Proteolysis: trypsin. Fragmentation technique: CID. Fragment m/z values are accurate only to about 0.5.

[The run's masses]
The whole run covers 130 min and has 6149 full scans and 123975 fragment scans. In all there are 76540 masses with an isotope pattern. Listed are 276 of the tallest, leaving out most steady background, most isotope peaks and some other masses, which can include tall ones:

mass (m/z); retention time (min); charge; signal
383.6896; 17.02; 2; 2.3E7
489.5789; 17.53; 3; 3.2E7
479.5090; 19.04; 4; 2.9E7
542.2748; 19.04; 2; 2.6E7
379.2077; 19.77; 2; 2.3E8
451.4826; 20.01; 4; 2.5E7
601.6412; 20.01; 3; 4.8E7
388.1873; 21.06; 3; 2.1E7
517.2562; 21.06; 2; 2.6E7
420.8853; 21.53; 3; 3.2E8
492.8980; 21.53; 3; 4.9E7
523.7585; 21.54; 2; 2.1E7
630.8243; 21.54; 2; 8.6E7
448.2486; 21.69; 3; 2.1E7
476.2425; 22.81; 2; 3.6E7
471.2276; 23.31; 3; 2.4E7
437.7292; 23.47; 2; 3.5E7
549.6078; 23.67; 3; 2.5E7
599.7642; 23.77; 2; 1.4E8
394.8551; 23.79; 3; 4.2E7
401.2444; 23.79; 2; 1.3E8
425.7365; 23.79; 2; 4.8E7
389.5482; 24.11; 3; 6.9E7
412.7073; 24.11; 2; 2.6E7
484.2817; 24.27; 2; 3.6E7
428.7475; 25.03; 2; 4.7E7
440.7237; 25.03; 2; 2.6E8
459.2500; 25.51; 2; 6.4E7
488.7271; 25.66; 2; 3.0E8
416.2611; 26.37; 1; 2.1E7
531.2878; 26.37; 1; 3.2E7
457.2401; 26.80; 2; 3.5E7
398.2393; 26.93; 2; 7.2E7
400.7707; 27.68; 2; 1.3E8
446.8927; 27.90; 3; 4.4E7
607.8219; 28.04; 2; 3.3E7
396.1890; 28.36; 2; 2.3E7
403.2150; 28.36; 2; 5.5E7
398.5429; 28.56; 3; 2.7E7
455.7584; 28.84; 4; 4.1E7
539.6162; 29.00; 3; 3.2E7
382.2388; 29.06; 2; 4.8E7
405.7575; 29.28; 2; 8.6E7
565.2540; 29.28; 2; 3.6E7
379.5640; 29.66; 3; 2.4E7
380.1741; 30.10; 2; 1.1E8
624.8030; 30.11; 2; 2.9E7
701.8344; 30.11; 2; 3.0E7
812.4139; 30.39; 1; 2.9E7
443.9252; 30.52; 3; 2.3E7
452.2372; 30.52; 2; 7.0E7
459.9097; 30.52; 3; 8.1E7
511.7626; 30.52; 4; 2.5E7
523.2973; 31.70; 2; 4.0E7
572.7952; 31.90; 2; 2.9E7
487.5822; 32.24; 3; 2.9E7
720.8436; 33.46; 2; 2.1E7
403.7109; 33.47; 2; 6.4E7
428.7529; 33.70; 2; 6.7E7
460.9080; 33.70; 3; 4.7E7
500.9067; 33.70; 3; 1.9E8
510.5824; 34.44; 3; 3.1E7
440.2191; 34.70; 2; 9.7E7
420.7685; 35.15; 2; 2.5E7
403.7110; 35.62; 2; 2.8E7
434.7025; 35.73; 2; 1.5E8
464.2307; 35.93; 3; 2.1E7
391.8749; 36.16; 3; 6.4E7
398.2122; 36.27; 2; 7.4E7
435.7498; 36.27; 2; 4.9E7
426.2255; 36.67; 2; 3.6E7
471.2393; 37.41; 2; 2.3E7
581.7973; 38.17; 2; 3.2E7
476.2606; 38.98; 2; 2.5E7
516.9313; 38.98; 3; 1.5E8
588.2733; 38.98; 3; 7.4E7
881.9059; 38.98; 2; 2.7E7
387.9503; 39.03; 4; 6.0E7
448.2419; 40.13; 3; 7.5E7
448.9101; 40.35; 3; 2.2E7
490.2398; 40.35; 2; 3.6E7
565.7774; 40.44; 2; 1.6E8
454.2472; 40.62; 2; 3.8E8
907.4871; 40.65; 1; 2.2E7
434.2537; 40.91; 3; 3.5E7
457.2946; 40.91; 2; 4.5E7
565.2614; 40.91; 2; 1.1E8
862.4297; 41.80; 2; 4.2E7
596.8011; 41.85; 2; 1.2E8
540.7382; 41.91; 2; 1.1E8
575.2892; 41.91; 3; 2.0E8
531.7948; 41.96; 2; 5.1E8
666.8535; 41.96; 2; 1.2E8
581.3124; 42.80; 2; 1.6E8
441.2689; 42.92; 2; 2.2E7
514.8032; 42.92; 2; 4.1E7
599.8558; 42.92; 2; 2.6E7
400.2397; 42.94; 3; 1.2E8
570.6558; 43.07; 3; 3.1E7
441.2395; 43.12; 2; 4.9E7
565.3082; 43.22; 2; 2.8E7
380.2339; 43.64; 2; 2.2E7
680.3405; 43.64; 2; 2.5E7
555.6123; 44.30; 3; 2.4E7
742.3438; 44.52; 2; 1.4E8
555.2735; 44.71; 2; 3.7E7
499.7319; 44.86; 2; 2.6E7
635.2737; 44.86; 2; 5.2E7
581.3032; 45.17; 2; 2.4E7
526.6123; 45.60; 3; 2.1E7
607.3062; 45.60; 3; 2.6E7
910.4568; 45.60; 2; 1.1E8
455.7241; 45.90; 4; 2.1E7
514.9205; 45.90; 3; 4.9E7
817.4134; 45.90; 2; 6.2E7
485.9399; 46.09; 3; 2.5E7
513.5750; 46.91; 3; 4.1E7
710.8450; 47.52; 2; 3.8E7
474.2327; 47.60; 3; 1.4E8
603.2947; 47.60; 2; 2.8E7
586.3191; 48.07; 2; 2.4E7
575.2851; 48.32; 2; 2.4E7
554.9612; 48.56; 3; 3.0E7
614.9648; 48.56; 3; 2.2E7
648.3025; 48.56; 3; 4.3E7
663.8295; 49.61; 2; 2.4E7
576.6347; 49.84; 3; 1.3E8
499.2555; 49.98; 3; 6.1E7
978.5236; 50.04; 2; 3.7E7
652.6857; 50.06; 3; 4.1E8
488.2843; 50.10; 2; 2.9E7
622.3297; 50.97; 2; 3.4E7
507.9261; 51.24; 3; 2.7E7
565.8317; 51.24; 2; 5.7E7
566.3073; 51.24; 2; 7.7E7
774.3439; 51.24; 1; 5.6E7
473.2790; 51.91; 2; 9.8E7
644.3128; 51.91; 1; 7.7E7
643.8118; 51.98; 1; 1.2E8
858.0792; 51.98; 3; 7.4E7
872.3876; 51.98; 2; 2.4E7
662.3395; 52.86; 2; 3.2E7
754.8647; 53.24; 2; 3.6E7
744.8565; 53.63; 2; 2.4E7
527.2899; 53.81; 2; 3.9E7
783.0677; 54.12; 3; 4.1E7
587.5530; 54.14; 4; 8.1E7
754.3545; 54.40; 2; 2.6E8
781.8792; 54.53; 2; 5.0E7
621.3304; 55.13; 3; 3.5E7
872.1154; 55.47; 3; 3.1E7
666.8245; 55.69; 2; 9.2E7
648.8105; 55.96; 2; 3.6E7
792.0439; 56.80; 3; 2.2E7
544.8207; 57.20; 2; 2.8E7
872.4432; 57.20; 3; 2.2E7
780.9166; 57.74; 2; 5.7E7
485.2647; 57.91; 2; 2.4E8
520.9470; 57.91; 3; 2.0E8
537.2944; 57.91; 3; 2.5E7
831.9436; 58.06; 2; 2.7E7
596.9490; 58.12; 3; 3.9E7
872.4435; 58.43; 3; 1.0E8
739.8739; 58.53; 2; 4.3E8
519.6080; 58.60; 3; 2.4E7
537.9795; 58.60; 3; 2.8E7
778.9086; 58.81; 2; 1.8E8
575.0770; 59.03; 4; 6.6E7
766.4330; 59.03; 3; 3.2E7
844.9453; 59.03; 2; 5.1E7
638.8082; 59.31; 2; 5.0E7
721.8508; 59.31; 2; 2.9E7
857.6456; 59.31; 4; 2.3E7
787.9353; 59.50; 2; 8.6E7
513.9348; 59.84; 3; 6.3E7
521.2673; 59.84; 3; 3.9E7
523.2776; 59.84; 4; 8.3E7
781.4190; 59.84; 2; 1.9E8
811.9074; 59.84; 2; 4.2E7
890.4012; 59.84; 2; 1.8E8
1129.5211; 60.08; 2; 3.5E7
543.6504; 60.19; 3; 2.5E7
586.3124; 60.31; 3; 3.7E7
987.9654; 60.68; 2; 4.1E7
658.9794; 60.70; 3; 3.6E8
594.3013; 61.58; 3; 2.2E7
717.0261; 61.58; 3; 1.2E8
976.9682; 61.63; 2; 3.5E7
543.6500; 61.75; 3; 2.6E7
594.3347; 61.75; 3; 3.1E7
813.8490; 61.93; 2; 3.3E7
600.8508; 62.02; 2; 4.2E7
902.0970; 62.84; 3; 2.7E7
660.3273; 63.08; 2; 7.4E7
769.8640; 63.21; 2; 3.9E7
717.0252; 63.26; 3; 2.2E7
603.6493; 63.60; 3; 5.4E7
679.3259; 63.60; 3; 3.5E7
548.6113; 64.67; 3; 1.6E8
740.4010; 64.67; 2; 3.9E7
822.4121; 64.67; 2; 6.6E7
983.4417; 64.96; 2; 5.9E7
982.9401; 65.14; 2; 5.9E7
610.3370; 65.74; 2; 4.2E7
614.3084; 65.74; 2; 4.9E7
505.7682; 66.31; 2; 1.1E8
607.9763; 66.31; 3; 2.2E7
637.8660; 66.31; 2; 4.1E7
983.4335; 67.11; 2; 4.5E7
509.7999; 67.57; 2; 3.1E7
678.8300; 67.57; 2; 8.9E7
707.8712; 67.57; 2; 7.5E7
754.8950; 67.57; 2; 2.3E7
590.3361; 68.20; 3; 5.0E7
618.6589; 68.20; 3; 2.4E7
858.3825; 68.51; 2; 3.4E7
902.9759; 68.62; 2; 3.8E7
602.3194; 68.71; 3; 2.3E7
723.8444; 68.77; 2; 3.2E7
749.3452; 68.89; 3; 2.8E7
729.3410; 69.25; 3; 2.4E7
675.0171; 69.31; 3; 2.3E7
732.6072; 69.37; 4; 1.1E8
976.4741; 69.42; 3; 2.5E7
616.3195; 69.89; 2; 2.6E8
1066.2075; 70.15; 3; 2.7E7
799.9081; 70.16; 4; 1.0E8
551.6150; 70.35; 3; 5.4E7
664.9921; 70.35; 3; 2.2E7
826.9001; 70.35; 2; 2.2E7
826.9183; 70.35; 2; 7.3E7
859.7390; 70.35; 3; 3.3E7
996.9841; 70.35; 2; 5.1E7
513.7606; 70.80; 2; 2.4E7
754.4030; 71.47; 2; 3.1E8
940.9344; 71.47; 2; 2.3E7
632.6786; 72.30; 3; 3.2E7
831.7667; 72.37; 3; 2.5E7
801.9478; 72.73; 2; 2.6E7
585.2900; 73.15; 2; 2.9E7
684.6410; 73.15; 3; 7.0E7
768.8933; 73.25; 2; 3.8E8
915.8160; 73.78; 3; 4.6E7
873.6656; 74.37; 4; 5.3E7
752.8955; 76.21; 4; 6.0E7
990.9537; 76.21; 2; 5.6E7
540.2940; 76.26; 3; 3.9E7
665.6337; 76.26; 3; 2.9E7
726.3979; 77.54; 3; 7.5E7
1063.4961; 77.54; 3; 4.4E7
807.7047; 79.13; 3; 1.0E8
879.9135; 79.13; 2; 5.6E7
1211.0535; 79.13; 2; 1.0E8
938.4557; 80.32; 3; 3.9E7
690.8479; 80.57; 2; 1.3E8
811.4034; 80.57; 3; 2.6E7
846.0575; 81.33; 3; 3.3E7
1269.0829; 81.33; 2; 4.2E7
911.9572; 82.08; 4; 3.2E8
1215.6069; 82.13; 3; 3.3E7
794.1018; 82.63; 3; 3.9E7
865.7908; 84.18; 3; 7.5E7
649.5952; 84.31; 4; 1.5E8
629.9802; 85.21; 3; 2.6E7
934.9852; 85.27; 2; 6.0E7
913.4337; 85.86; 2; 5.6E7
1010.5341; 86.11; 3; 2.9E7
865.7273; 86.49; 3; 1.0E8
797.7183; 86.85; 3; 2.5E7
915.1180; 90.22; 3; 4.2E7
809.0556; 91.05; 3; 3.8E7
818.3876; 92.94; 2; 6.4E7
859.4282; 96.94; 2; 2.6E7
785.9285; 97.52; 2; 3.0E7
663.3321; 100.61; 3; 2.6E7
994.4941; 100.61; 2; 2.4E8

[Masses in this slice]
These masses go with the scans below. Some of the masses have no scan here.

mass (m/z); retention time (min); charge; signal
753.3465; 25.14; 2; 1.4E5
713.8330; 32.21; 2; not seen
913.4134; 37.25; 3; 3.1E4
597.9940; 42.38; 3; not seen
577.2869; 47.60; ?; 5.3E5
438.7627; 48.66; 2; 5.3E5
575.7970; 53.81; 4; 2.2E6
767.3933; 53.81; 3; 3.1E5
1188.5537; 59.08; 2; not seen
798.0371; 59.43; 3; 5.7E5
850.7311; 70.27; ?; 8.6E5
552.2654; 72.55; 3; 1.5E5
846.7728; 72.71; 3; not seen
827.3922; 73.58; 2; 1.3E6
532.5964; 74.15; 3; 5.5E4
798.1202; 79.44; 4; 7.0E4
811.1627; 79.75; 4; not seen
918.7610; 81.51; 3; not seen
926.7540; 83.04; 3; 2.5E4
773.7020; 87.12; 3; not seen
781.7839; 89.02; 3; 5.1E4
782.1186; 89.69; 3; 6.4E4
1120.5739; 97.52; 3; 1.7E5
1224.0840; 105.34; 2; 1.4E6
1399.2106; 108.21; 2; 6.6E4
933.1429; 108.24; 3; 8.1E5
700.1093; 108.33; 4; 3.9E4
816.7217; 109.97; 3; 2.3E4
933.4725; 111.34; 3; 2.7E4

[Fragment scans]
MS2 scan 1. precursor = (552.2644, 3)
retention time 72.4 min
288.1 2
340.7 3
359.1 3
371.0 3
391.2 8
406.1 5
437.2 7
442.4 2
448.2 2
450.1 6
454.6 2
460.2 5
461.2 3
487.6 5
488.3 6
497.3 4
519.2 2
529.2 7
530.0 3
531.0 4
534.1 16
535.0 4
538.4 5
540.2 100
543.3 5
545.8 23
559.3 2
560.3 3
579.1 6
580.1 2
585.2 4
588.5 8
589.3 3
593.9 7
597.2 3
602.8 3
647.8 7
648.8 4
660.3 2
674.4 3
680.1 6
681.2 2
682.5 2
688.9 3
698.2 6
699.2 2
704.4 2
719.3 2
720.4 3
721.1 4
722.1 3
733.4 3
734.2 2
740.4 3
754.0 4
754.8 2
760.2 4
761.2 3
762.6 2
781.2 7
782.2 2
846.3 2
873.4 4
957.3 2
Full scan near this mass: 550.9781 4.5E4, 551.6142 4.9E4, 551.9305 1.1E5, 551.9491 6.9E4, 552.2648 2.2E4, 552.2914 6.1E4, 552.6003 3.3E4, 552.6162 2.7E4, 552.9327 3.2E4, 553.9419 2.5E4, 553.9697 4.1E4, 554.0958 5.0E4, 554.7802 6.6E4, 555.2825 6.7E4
Fragment assignments: 450.1 (y3 +C(cam)DR) | 579.1 (y4 +Q(deam)) | 680.1 (y5 +T) | 781.2 (y6 +T) | 873.4 (b7) | 545.8 (prec-H2O³⁺) | 580.1 (y4 M+1) | 681.2 (y5 M+1) | 782.2 (y6 M+1)
Assignment: QFLEELLTTQ(deam)C(cam)DR picked at isotope +1 - 0.90

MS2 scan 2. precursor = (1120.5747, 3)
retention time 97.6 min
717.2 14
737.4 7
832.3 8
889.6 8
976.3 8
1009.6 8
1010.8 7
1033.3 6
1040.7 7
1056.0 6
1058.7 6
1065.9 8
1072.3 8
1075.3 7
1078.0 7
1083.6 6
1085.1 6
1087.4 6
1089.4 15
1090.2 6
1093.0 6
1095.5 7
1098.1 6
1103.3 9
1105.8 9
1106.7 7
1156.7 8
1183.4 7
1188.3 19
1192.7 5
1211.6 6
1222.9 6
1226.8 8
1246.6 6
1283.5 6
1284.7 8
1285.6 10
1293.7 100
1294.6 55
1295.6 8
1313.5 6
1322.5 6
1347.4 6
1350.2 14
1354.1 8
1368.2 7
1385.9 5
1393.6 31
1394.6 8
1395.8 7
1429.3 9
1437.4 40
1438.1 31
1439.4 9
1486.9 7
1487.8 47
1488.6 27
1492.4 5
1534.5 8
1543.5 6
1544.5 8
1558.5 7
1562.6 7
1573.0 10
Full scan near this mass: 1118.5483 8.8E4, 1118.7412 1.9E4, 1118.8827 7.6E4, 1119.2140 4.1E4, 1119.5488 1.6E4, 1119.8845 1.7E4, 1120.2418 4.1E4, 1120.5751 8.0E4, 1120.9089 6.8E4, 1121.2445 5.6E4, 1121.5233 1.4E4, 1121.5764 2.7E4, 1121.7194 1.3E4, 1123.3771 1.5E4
Fragment assignments: 717.2 (y6) | 832.3 (y7 +N(deam)) | 976.3 (y9 +SG) | 1089.4 (y10 +L) | 1347.4 (y12 +EE) | 1562.6 (y14 +SQ) | 1065.9 (y19²⁺) | 1293.7 (y23²⁺) | 1350.2 (y24²⁺ +I) | 1393.6 (y25²⁺ +S) | 1437.4 (y26²⁺ +S) | 1487.8 (y27²⁺ +T) | 1573.0 (y29²⁺ +GL) | 1072.3 (y10-NH3) | 1211.6 (b12-H2O) | 1544.5 (y28²⁺ or y14-H2O) | 1090.2 (y10 M+1)
Assignment: LTGLTSSIPDMILGHLFSQEELSGN(deam)SELIQK picked at isotope +1 - 0.90

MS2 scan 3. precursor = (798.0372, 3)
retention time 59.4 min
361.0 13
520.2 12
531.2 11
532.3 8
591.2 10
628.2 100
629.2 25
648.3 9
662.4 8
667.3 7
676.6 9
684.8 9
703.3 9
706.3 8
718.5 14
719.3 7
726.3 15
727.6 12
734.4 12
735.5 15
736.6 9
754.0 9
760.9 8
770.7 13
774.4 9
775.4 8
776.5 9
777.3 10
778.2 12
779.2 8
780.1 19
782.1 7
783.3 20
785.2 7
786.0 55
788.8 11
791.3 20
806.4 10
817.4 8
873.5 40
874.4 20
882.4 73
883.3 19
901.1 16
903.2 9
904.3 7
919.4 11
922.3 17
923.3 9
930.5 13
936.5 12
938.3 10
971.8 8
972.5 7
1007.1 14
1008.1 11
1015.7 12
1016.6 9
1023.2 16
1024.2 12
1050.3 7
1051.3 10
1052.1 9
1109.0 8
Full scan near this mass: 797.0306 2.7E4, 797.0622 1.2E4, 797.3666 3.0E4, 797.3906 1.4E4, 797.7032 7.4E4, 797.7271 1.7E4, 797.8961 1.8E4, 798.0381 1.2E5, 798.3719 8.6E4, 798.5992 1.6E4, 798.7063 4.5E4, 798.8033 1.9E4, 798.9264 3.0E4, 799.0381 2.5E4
Fragment assignments: 361.0 (y3 +ADR) | 531.2 (y5 +GI) | 628.2 (y6 +P) | 791.3 (y7 +Y) | 938.3 (y8 +M(ox)) | 786.0 (y15²⁺) | 901.1 (y17²⁺ +N(deam)N) | 936.5 (y18²⁺ +A) | 520.2 (b4) | 591.2 (b5 +A) | 706.3 (b6 +N(deam)) | 919.4 (b8 +NV) | 1050.3 (b9 +M) | 676.6 (b13²⁺) | 882.4 (b16²⁺ +TM(ox)Y) | 1015.7 (b19²⁺ +PGI) | 1051.3 (b20²⁺ +A) | 1109.0 (b21²⁺ +D) | 662.4 (y13-H2O²⁺) | 873.5 (b16-H2O²⁺) | 629.2 (y6 M+1)
Assignment: KDLYAN(deam)NVMSGGTTM(ox)YPGIADR picked at isotope +1 - 0.65; alternatively KDLYANN(deam)VMSGGTTM(ox)YPGIADR picked at isotope +1 - 0.25

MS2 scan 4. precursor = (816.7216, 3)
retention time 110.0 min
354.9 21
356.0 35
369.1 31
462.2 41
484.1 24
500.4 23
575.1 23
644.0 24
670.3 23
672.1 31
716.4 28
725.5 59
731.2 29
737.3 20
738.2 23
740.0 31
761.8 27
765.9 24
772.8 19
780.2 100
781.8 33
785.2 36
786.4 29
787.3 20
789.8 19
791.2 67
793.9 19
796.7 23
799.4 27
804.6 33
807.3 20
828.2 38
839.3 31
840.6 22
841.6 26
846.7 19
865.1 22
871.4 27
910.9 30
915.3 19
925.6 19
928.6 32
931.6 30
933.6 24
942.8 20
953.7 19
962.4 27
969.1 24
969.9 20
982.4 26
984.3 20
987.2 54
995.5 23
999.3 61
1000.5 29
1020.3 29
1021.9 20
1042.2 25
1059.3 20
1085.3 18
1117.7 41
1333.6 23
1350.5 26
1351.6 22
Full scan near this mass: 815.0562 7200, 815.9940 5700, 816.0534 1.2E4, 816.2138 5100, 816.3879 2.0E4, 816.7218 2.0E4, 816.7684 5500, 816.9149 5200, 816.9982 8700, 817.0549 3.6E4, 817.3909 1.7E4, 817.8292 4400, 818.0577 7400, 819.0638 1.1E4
Fragment assignments: 462.2 (y4) | 575.1 (y5 +L) | 738.2 (y6 +Y) | 839.3 (y7 +T) | 999.3 (y8 +C(cam)) | 731.2 (y12²⁺) | 1117.7 (y20²⁺) | 672.1 (b7) | 987.2 (b10 +DTV) | 1350.5 (b13 +FSE) | 725.5 (b14²⁺ +V) | 982.4 (y8-NH3) | 716.4 (b14-H2O²⁺) | 1000.5 (y8 M+1) | 1351.6 (b13 M+1)
Assignment: VN(deam)AEGTVDTVFSEVC(cam)TYLDSLK - 0.80; alternatively something unlisted - 0.20

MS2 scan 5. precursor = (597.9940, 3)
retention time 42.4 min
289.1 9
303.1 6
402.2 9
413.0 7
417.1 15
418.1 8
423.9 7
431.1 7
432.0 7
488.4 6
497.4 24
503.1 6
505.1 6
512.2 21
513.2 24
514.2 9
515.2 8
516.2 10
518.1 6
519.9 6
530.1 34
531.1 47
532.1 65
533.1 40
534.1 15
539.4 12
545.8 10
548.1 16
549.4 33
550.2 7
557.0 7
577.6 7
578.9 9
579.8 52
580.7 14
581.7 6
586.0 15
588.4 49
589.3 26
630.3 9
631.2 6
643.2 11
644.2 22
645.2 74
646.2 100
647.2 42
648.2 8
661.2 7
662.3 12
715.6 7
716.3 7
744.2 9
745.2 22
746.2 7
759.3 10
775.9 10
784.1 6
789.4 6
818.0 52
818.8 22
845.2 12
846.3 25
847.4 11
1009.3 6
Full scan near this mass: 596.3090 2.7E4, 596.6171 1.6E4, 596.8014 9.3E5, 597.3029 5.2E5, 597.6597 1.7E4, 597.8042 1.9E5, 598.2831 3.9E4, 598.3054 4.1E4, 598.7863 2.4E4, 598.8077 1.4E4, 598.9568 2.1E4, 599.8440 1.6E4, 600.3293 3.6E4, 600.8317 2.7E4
Fragment assignments: 303.1 (y2 +KR) | 531.1 (y4 +LD) | 630.3 (y5 +V) | 745.2 (b13²⁺) | 402.2 (b7²⁺ or y10³⁺)
Assignment: IAQHHKSFDPVLDKR picked at isotope +1 - 0.45; alternatively something unlisted - 0.55

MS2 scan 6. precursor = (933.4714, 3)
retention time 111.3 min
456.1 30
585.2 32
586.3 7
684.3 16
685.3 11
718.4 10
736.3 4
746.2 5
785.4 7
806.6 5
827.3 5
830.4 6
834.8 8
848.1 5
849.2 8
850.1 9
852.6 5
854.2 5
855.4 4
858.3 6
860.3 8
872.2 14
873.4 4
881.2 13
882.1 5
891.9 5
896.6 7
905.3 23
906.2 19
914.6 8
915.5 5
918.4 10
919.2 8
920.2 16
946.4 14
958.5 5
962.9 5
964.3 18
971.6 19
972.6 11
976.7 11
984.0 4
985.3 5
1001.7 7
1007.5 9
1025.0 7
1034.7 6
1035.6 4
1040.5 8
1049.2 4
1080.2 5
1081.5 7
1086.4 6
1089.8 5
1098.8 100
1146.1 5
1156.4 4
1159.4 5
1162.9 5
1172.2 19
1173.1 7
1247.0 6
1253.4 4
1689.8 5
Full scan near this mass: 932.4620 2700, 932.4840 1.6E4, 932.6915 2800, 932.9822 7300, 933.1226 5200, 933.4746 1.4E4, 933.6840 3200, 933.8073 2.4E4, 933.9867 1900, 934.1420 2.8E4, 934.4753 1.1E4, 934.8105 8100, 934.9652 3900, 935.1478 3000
Fragment assignments: 456.1 (y4) | 585.2 (y5 +E) | 684.3 (y6 +V) | 785.4 (y7 +T) | 872.2 (y8 +S) | 971.6 (y9 +V) | 914.6 (b16²⁺) | 964.3 (b17²⁺ +V) | 1007.5 (b18²⁺ +S) | 1172.2 (b21²⁺ +TVE) | 905.3 (b16-H2O²⁺) | 1098.8 (b20-H2O²⁺) | 1247.0 (b23-H2O²⁺) | 849.2 (b15-H2O²⁺ or b15-NH3²⁺) | 873.4 (y8 M+1) | 972.6 (y9 M+1)
Assignment: VFQSNANYAENFIQ(deam)SIVSTVEPALR - 0.30; alternatively VFQSNANYAEN(deam)FIQSIVSTVEPALR - 0.20; alternatively VFQSN(deam)ANYAENFIQSIVSTVEPALR - 0.15; alternatively VFQSNAN(deam)YAENFIQSIVSTVEPALR - 0.15; alternatively something unlisted - 0.20

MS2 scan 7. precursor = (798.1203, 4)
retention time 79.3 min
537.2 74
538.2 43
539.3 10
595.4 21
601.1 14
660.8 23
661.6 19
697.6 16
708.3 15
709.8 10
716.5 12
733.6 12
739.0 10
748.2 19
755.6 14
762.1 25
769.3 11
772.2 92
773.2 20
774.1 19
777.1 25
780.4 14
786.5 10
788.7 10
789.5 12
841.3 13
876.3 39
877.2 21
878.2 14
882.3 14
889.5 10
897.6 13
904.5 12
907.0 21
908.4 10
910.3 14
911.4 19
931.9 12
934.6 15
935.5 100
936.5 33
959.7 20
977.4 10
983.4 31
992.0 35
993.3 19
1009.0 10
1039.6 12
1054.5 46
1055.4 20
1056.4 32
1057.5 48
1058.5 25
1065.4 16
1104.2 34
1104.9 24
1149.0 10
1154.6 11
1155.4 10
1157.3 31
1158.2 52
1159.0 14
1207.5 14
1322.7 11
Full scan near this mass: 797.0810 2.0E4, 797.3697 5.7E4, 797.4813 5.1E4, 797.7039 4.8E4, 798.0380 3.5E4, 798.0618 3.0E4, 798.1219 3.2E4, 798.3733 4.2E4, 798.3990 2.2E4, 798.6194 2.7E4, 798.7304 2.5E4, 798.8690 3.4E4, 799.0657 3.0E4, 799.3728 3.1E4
Fragment assignments: 733.6 (y13²⁺) | 777.1 (y14²⁺ +S) | 841.3 (y15²⁺ +E) | 907.0 (y16²⁺ +M) | 935.5 (y17²⁺ +G) | 992.0 (y18²⁺ +I) | 1065.4 (y19²⁺ +F) | 1157.3 (y21²⁺ +PS) | 772.2 (y21³⁺) | 601.1 (b5) | 748.2 (b6 +F) | 876.3 (b7 +Q) | 983.4 (b18²⁺) | 1207.5 (b10 or y10-NH3) | 877.2 (b7 M+1)
Assignment: C(cam)PETLFQPSFIGMESAGIHETTYN(deam)SIMK - 0.45; alternatively something unlisted - 0.55

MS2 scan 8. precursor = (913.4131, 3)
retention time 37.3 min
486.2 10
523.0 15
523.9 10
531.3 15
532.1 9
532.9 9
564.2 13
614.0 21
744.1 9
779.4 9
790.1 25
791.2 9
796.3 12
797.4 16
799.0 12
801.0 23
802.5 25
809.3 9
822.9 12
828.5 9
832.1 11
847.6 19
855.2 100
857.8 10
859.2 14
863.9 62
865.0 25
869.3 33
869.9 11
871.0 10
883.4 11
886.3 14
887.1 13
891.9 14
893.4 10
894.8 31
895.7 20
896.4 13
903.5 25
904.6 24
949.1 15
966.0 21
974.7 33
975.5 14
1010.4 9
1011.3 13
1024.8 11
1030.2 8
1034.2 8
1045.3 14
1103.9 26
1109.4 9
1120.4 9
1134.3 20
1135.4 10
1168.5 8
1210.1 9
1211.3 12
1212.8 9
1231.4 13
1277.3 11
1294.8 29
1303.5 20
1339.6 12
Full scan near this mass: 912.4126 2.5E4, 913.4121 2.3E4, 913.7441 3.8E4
Fragment assignments: 949.1 (y9) | 1134.3 (y11 +GQ) | 974.7 (y19²⁺) | 790.1 (b7) | 1045.3 (b10 +PAS) | 802.5 (b15²⁺) | 894.8 (b17²⁺ +GQ) | 1231.4 (b24²⁺) | 869.3 (b8-H2O) | 531.3 (y5 or b5) | 1103.9 (y21²⁺ or b21²⁺) | 791.2 (b7 M+1) | 1135.4 (y11 M+1)
Assignment: GKEESC(cam)VPASQETSLGQDTSDPASTR picked at isotope +1 - 0.35; alternatively something unlisted - 0.65

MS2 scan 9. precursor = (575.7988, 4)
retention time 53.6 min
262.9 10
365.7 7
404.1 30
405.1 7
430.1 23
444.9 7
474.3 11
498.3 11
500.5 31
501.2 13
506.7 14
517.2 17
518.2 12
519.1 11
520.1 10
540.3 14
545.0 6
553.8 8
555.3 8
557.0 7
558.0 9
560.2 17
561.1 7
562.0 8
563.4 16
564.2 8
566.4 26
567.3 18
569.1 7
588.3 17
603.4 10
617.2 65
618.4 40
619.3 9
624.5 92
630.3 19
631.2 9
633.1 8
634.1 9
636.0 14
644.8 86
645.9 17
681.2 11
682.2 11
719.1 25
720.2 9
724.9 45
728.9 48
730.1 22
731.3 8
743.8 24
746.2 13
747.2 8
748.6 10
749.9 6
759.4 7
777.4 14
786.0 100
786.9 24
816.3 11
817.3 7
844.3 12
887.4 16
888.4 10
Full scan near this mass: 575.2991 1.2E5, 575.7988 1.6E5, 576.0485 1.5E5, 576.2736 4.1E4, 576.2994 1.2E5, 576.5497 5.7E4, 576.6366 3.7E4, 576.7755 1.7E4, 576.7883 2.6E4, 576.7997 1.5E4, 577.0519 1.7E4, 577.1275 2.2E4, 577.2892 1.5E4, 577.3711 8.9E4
Fragment assignments: 560.2 (y4) | 617.2 (y5 +G) | 365.7 (y6²⁺ +L) | 844.3 (y7 +N) | 563.4 (y10²⁺ +LPA) | 887.4 (y15²⁺) | 624.5 (y16³⁺ +P) | 724.9 (y19³⁺ +GED) | 430.1 (b4) | 588.3 (b10²⁺) | 644.8 (b11²⁺ +L) | 728.9 (b13²⁺ +PA) | 786.0 (b14²⁺ +N) | 561.1 (y4 M+1)
Assignment: KGEDPFRTEDLPANLGYHLK - 0.99

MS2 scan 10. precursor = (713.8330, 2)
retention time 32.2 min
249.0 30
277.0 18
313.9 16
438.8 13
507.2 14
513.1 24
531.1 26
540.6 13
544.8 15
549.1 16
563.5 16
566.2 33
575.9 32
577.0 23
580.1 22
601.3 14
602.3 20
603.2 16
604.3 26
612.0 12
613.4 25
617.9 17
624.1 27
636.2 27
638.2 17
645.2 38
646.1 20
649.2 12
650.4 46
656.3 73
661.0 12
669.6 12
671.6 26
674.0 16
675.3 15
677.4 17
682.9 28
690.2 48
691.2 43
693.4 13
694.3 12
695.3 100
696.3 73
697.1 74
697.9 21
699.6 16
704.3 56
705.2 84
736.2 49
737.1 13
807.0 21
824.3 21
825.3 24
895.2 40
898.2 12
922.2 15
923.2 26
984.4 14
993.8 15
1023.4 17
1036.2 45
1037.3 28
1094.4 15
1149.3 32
Fragment assignments: 507.2 (y5) | 636.2 (y6 +E) | 824.3 (y8 +ST) | 895.2 (y9 +A) | 1023.4 (y10 +Q) | 1094.4 (y11 +A) | 613.4 (y12²⁺ +M) | 531.1 (b5) | 602.3 (b6 +A) | 313.9 (b3-H2O) | 513.1 (b5-H2O) | 704.3 (prec-H2O²⁺) | 705.2 (prec-NH3²⁺)
Assignment: LSMAQASTEASSDK picked at isotope +1 - 0.80; alternatively something unlisted - 0.20

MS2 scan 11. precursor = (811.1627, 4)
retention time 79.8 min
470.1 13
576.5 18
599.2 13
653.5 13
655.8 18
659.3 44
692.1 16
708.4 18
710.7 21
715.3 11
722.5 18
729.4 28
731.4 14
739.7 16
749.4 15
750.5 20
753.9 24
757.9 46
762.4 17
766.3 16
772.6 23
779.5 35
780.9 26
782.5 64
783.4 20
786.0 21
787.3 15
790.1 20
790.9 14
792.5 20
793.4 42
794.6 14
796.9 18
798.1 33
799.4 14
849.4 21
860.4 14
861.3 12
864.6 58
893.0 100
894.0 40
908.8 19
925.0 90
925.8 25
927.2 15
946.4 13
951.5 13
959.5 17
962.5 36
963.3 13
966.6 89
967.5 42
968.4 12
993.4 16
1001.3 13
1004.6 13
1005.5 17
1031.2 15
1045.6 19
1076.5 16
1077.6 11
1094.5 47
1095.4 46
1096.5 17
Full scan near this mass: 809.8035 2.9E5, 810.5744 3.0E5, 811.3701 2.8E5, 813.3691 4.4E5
Fragment assignments: 793.4 (y6) | 659.3 (y10²⁺) | 864.6 (y14²⁺) | 893.0 (y15²⁺ +G) | 966.6 (y16²⁺ +F) | 925.0 (y23³⁺) | 655.8 (b11²⁺) | 729.4 (b12²⁺ +F) | 757.9 (b13²⁺ +G) | 1094.5 (b19²⁺) | 794.6 (y6 M+1)
Assignment: DPQEPIMKEEIFGPVLTVYVYPDDKYR - 0.90

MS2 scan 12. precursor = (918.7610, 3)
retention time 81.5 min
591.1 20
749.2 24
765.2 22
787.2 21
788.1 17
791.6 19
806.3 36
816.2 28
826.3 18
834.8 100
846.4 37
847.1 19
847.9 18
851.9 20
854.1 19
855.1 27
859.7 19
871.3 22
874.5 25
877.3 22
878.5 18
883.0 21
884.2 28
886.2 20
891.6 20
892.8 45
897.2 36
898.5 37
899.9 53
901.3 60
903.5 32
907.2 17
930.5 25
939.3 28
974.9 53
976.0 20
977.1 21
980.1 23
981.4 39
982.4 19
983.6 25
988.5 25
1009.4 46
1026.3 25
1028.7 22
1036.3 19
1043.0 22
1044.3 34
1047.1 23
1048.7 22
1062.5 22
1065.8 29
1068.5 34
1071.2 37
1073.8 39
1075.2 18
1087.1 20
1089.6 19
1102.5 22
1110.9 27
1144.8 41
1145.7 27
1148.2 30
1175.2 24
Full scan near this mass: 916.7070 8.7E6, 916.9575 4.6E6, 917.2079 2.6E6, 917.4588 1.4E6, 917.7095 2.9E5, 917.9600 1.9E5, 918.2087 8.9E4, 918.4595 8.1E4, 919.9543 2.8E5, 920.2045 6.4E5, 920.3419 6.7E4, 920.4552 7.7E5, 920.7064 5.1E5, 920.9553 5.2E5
Fragment assignments: 591.1 (y5) | 749.2 (y7 +SA) | 806.3 (y8 +G) | 877.3 (y9 +A) | 974.9 (b20²⁺) | 1047.1 (b22²⁺ +GS) | 930.5 (y10-H2O or b19-H2O²⁺)
Assignment: SFPNPFPDYEAAASAAGLAAGSAEETGR - 0.60; alternatively something unlisted - 0.40

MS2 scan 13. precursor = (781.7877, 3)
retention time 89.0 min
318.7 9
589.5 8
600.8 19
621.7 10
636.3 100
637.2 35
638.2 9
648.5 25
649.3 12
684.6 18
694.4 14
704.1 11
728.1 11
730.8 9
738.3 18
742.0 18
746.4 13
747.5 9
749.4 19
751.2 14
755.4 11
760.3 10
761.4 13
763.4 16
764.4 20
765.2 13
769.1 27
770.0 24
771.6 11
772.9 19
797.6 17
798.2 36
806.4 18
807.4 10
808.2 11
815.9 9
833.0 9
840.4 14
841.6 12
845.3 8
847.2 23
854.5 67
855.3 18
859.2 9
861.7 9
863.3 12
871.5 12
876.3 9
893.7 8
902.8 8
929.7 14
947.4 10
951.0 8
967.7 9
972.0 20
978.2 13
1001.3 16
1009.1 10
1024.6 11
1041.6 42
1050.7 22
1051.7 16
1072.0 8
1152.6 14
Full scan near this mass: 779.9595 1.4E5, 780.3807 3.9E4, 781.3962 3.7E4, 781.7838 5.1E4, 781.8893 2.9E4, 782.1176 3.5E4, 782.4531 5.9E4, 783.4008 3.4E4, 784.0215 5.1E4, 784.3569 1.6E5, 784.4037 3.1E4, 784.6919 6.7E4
Fragment assignments: 636.3 (y6) | 749.4 (y7 +L) | 806.4 (y8 +G) | 840.4 (b9) | 1024.6 (b11 +LA) | 1152.6 (b12 +Q) | 684.6 (b14²⁺ +SQ) | 798.2 (b17²⁺ +GLG) | 854.5 (b18²⁺ +L) | 902.8 (b19²⁺ +P) | 637.2 (y6 M+1) | 807.4 (y8 M+1)
Assignment: LATLAALDALAQSQGLGLPPPAVR - 0.90

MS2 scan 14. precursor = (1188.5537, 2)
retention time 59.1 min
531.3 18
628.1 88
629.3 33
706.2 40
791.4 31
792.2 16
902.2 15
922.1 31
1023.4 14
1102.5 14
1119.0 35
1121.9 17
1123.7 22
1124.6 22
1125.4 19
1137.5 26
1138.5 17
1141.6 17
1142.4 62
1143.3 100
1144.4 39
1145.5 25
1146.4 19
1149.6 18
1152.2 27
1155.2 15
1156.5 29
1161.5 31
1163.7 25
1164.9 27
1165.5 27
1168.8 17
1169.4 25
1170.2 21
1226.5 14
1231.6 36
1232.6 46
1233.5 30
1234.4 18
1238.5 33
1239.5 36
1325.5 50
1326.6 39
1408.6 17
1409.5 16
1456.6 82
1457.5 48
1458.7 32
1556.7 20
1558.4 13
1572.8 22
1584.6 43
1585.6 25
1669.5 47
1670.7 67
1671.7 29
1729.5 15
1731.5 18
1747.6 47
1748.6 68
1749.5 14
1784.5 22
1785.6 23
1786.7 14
Fragment assignments: 531.3 (y5) | 628.1 (y6 +P) | 791.4 (y7 +Y) | 1023.4 (y9 +TM) | 1238.5 (y12 +GGT) | 1325.5 (y13 +S) | 1456.6 (y14 +M) | 1669.5 (y16 +NV) | 1784.5 (y17 +N(deam)) | 706.2 (b6) | 1137.5 (b10) | 1584.6 (b15) | 1747.6 (b16 +Y) | 902.2 (b8-NH3) | 629.3 (y6 M+1) | 792.2 (y7 M+1) | 1138.5 (b10 M+1) | 1326.6 (y13 M+1) | 1457.5 (y14 M+1) | 1585.6 (b15 M+1) | 1785.6 (y17 M+1)
Assignment: KDLYAN(deam)NVMSGGTTMYPGIADR picked at isotope +1 - 0.65; alternatively KDLYANN(deam)VMSGGTTMYPGIADR picked at isotope +1 - 0.20; alternatively something unlisted - 0.15

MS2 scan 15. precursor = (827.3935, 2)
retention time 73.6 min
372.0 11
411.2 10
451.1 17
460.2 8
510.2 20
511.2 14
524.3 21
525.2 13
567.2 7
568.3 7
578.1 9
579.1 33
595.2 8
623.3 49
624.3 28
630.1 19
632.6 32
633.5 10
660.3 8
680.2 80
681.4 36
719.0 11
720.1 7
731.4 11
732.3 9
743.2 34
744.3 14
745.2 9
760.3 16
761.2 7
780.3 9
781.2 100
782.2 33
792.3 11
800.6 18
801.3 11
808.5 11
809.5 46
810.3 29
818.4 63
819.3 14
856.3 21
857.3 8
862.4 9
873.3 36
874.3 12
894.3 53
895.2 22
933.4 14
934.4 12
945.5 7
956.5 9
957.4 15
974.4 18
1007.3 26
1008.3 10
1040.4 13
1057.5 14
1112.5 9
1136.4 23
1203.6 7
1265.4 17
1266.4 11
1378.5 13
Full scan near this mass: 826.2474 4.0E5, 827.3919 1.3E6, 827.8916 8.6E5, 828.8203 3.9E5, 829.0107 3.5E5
Fragment assignments: 579.1 (y4) | 680.2 (y5 +T) | 781.2 (y6 +T) | 894.3 (y7 +L) | 1007.3 (y8 +L) | 1136.4 (y9 +E) | 1265.4 (y10 +E) | 1378.5 (y11 +L) | 760.3 (b6) | 873.3 (b7 +L) | 974.4 (b8 +T) | 630.1 (b5-NH3) | 743.2 (b6-NH3) | 856.3 (b7-NH3) | 957.4 (b8-NH3) | 1057.5 (b9-H2O) | 818.4 (prec-H2O²⁺) | 681.4 (y5 M+1) | 744.3 (b6-NH3 M+1) | 761.2 (b6 M+1) | 782.2 (y6 M+1) | 857.3 (b7-NH3 M+1) | 874.3 (b7 M+1) | 895.2 (y7 M+1) | 1008.3 (y8 M+1) | 1266.4 (y10 M+1)
Assignment: QFLEELLTTQ(deam)C(cam)DR - 0.90

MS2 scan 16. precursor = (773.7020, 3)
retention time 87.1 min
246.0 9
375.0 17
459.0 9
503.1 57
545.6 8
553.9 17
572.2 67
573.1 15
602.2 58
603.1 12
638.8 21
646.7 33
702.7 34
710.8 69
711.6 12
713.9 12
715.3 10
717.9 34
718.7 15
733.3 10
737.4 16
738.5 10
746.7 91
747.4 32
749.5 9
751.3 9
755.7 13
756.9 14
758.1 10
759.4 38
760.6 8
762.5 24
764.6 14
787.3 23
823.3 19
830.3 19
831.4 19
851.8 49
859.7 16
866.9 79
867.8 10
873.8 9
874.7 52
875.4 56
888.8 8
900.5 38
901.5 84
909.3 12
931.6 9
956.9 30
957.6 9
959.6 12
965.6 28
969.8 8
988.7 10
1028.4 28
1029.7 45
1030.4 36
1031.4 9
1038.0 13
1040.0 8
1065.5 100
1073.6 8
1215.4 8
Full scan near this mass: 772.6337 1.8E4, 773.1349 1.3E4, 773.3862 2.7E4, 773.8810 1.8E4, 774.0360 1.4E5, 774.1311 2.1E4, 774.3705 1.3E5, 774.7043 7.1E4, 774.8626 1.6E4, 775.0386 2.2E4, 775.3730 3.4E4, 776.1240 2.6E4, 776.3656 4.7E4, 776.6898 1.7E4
Fragment assignments: 246.0 (y2 +AR) | 375.0 (y3 +E) | 503.1 (y4 +Q) | 830.3 (y14²⁺) | 873.8 (y15²⁺ +S) | 459.0 (b4) | 572.2 (b5 +I) | 787.3 (b7 +SQ) | 900.5 (b8 +I) | 851.8 (b15²⁺) | 573.1 (b5 M+1)
Assignment: LETDISQIQGEMEDIIQEAR picked at isotope +1 - 0.15; alternatively LETDISQIQGEMEDIIQ(deam)EAR - 0.15; alternatively LETDISQIQ(deam)GEMEDIIQEAR - 0.05; alternatively something unlisted - 0.65

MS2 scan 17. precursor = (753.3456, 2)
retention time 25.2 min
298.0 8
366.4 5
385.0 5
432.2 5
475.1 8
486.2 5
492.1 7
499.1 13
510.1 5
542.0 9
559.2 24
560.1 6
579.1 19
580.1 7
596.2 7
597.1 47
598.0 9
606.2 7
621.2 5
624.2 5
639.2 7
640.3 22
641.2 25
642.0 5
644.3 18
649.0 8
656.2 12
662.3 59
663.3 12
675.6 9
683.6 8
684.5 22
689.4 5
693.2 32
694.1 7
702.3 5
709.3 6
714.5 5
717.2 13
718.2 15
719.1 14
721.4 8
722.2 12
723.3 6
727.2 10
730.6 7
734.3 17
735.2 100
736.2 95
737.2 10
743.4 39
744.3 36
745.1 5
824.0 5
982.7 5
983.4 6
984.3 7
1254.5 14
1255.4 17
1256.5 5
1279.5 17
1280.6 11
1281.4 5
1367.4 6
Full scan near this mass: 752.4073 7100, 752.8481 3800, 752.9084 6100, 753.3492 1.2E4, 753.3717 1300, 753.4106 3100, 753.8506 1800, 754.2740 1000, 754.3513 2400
Fragment assignments: no ion series assigned
Assignment: unknown

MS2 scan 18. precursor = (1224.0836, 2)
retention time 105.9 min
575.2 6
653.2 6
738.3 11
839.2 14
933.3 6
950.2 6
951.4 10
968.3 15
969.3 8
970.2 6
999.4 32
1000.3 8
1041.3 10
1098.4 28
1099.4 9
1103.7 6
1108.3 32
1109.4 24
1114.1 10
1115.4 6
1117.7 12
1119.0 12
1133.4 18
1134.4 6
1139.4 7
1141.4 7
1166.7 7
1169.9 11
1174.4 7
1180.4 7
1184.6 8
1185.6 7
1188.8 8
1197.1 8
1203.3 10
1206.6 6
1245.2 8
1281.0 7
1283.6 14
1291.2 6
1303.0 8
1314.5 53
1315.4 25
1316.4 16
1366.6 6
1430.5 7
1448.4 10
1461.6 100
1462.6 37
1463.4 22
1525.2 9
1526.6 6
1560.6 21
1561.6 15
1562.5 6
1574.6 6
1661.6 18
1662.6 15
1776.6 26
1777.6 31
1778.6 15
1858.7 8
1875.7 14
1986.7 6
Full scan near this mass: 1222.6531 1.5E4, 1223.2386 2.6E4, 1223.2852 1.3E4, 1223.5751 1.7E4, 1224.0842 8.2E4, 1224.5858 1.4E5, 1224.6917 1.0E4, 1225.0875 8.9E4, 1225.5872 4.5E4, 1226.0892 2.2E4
Fragment assignments: 575.2 (y5) | 738.3 (y6 +Y) | 839.2 (y7 +T) | 999.4 (y8 +C(cam)) | 1098.4 (y9 +V) | 1314.5 (y11 +SE) | 1461.6 (y12 +F) | 1560.6 (y13 +V) | 1661.6 (y14 +T) | 1776.6 (y15 +D) | 1875.7 (y16 +V) | 1117.7 (y20²⁺) | 1174.4 (y21²⁺ +N) | 1133.4 (b11) | 1448.4 (b14 +SEV) | 1858.7 (y16-NH3) | 1108.3 (y20-H2O²⁺) | 653.2 (b7-H2O) | 968.3 (b10-H2O) | 1203.3 (b12-NH3) | 1430.5 (b14-H2O) | 1000.3 (y8 M+1) | 1099.4 (y9 M+1) | 1134.4 (b11 M+1) | 1315.4 (y11 M+1) | 1462.6 (y12 M+1) | 1561.6 (y13 M+1) | 1662.6 (y14 M+1) | 1777.6 (y15 M+1)
Assignment: VNAEGTVDTVFSEVC(cam)TYLDSLK - 0.99

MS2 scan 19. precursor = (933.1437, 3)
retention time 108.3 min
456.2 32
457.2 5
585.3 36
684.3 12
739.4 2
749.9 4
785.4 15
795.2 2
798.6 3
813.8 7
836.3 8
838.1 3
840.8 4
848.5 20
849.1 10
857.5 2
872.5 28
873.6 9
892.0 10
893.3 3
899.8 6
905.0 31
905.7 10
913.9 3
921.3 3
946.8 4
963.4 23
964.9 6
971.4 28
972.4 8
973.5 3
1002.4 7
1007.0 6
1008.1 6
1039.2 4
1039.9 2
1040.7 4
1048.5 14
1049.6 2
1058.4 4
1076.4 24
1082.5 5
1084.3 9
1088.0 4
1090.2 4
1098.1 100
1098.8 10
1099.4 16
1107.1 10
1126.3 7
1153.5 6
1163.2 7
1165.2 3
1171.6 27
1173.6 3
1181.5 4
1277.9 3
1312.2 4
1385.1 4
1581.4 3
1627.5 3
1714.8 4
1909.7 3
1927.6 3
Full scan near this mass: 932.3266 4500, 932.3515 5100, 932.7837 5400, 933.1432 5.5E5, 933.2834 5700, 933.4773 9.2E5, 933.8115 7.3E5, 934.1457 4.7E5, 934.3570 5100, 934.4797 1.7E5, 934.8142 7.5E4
Fragment assignments: 456.2 (y4) | 585.3 (y5 +E) | 684.3 (y6 +V) | 785.4 (y7 +T) | 872.5 (y8 +S) | 971.4 (y9 +V) | 1171.6 (y11 +SI) | 1076.4 (y19²⁺) | 749.9 (b13²⁺) | 813.8 (b14²⁺ +Q) | 857.5 (b15²⁺ +S) | 913.9 (b16²⁺ +I) | 963.4 (b17²⁺ +V) | 1007.0 (b18²⁺ +S) | 1107.1 (b20²⁺ +TV) | 1312.2 (b24²⁺) | 848.5 (b15-H2O²⁺) | 905.0 (b16-H2O²⁺) | 1048.5 (b19-H2O²⁺) | 1098.1 (b20-H2O²⁺) | 457.2 (y4 M+1) | 873.6 (y8 M+1) | 972.4 (y9 M+1)
Assignment: VFQSNANYAENFIQSIVSTVEPALR - 0.90

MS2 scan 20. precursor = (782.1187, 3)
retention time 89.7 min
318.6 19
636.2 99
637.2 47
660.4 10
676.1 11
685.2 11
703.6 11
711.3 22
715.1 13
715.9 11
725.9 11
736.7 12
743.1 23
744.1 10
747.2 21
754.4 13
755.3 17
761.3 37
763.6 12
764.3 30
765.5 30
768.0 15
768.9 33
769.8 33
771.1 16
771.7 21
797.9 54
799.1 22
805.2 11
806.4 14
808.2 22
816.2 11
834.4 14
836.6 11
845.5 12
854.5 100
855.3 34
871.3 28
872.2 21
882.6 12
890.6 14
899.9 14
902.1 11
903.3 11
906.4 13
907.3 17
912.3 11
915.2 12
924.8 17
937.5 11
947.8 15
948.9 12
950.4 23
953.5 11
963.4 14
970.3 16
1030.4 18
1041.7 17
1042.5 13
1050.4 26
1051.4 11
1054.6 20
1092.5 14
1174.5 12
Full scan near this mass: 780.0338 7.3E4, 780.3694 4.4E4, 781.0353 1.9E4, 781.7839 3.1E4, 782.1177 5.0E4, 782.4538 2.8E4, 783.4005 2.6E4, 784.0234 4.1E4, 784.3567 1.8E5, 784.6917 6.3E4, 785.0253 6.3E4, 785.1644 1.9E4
Fragment assignments: no ion series assigned
Assignment: none found

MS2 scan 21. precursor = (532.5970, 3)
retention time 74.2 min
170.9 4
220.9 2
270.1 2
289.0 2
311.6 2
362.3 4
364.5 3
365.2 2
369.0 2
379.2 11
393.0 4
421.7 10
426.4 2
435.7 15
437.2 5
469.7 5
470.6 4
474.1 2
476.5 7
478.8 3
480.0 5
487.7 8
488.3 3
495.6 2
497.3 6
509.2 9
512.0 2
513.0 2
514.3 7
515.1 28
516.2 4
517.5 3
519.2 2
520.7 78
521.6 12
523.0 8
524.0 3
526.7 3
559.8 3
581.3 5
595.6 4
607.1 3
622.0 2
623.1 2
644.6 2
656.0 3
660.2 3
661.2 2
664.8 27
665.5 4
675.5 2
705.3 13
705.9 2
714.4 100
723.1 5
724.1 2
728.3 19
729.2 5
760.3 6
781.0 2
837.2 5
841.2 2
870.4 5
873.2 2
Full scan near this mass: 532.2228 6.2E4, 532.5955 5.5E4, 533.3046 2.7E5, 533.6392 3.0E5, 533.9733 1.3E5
Fragment assignments: 393.0 (y3 +CDR) | 723.1 (y6 +TTQ) | 362.3 (y6²⁺) | 760.3 (b6) | 705.3 (y6-H2O) | 724.1 (y6 M+1)
Assignment: QFLEELLTTQCDR - 0.40; alternatively something unlisted - 0.60

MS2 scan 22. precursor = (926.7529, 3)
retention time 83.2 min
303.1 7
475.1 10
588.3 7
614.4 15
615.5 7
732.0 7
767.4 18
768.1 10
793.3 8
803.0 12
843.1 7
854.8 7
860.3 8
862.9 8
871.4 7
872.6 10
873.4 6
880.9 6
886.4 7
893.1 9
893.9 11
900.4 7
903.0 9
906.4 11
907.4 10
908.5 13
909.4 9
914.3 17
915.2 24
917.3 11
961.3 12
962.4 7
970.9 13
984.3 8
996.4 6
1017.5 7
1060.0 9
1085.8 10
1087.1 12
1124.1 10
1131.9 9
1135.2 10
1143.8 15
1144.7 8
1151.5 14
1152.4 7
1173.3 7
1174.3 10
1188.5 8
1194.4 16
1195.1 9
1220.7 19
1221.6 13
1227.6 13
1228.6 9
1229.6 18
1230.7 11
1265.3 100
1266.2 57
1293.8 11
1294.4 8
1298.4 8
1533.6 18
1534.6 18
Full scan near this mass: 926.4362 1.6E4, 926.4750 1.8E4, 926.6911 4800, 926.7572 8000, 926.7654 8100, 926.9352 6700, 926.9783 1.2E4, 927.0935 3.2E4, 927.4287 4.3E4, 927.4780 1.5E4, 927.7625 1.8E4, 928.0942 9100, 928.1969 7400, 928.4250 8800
Fragment assignments: 793.3 (y6) | 906.4 (y7 +I) | 1124.1 (y20²⁺) | 1227.6 (b11) | 614.4 (b11²⁺) | 1131.9 (b21²⁺) | 1188.5 (b22²⁺ +I) | 767.4 (y14-H2O²⁺) | 860.3 (b8-H2O) | 871.4 (b17-H2O²⁺) | 984.3 (b19-H2O²⁺) | 1293.8 (b24-H2O²⁺) | 1228.6 (b11 M+1)
Assignment: DSMVVCWGHPDSDGGSEIINYIVER - 0.60; alternatively something unlisted - 0.40

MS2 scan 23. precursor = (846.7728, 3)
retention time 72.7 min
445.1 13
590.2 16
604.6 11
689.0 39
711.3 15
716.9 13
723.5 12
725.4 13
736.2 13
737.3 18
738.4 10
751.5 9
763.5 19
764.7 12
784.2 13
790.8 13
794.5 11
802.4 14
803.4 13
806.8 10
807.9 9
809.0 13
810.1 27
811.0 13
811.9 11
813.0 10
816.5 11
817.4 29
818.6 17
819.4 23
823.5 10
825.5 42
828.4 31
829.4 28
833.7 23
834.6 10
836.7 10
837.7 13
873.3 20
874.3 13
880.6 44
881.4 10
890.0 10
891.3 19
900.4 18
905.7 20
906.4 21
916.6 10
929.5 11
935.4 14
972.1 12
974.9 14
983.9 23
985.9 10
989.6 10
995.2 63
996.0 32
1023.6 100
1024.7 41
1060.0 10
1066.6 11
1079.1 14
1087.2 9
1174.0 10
Fragment assignments: 590.2 (y5) | 689.0 (y6 +V) | 802.4 (y7 +L) | 873.3 (y8 +A) | 825.5 (y15²⁺) | 890.0 (y16²⁺ +E) | 995.2 (y18²⁺ +PL) | 1023.6 (y19²⁺ +G) | 974.9 (b18²⁺) | 784.2 (b14²⁺ or y7-H2O) | 874.3 (y8 M+1)
Assignment: YSNQGPLENDLVVHVALVAESQR - 0.99

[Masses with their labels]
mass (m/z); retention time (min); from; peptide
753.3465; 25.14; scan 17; no label
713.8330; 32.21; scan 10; LSMAQASTEASSDK picked at isotope +1 (uncertain)
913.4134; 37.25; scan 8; GKEESC(cam)VPASQETSLGQDTSDPASTR picked at isotope +1 (only a guess)
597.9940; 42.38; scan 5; IAQHHKSFDPVLDKR picked at isotope +1 (only a guess)
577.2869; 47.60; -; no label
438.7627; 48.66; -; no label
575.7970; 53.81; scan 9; KGEDPFRTEDLPANLGYHLK
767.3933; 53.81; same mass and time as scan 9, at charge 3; KGEDPFRTEDLPANLGYHLK
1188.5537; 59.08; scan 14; KDLYAN(deam)NVMSGGTTMYPGIADR picked at isotope +1 (uncertain)
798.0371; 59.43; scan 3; KDLYAN(deam)NVMSGGTTM(ox)YPGIADR picked at isotope +1 (uncertain)
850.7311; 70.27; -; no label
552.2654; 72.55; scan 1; QFLEELLTTQ(deam)C(cam)DR picked at isotope +1
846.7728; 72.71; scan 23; YSNQGPLENDLVVHVALVAESQR
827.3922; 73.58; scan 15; QFLEELLTTQ(deam)C(cam)DR
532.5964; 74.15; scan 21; QFLEELLTTQCDR (only a guess)
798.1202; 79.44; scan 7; C(cam)PETLFQPSFIGMESAGIHETTYN(deam)SIMK (only a guess)
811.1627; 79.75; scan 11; DPQEPIMKEEIFGPVLTVYVYPDDKYR
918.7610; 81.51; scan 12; SFPNPFPDYEAAASAAGLAAGSAEETGR (uncertain)
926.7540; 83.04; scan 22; DSMVVCWGHPDSDGGSEIINYIVER (uncertain)
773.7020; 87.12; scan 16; LETDISQIQGEMEDIIQEAR picked at isotope +1 (only a guess)
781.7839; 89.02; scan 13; LATLAALDALAQSQGLGLPPPAVR
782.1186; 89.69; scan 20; no label
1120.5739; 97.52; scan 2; LTGLTSSIPDMILGHLFSQEELSGN(deam)SELIQK picked at isotope +1
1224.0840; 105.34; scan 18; VNAEGTVDTVFSEVC(cam)TYLDSLK
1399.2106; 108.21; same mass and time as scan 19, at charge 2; VFQSNANYAENFIQSIVSTVEPALR
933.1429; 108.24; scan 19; VFQSNANYAENFIQSIVSTVEPALR
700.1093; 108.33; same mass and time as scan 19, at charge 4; VFQSNANYAENFIQSIVSTVEPALR
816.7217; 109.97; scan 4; VN(deam)AEGTVDTVFSEVC(cam)TYLDSLK (uncertain)
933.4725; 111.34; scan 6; VFQSNANYAENFIQ(deam)SIVSTVEPALR (only a guess)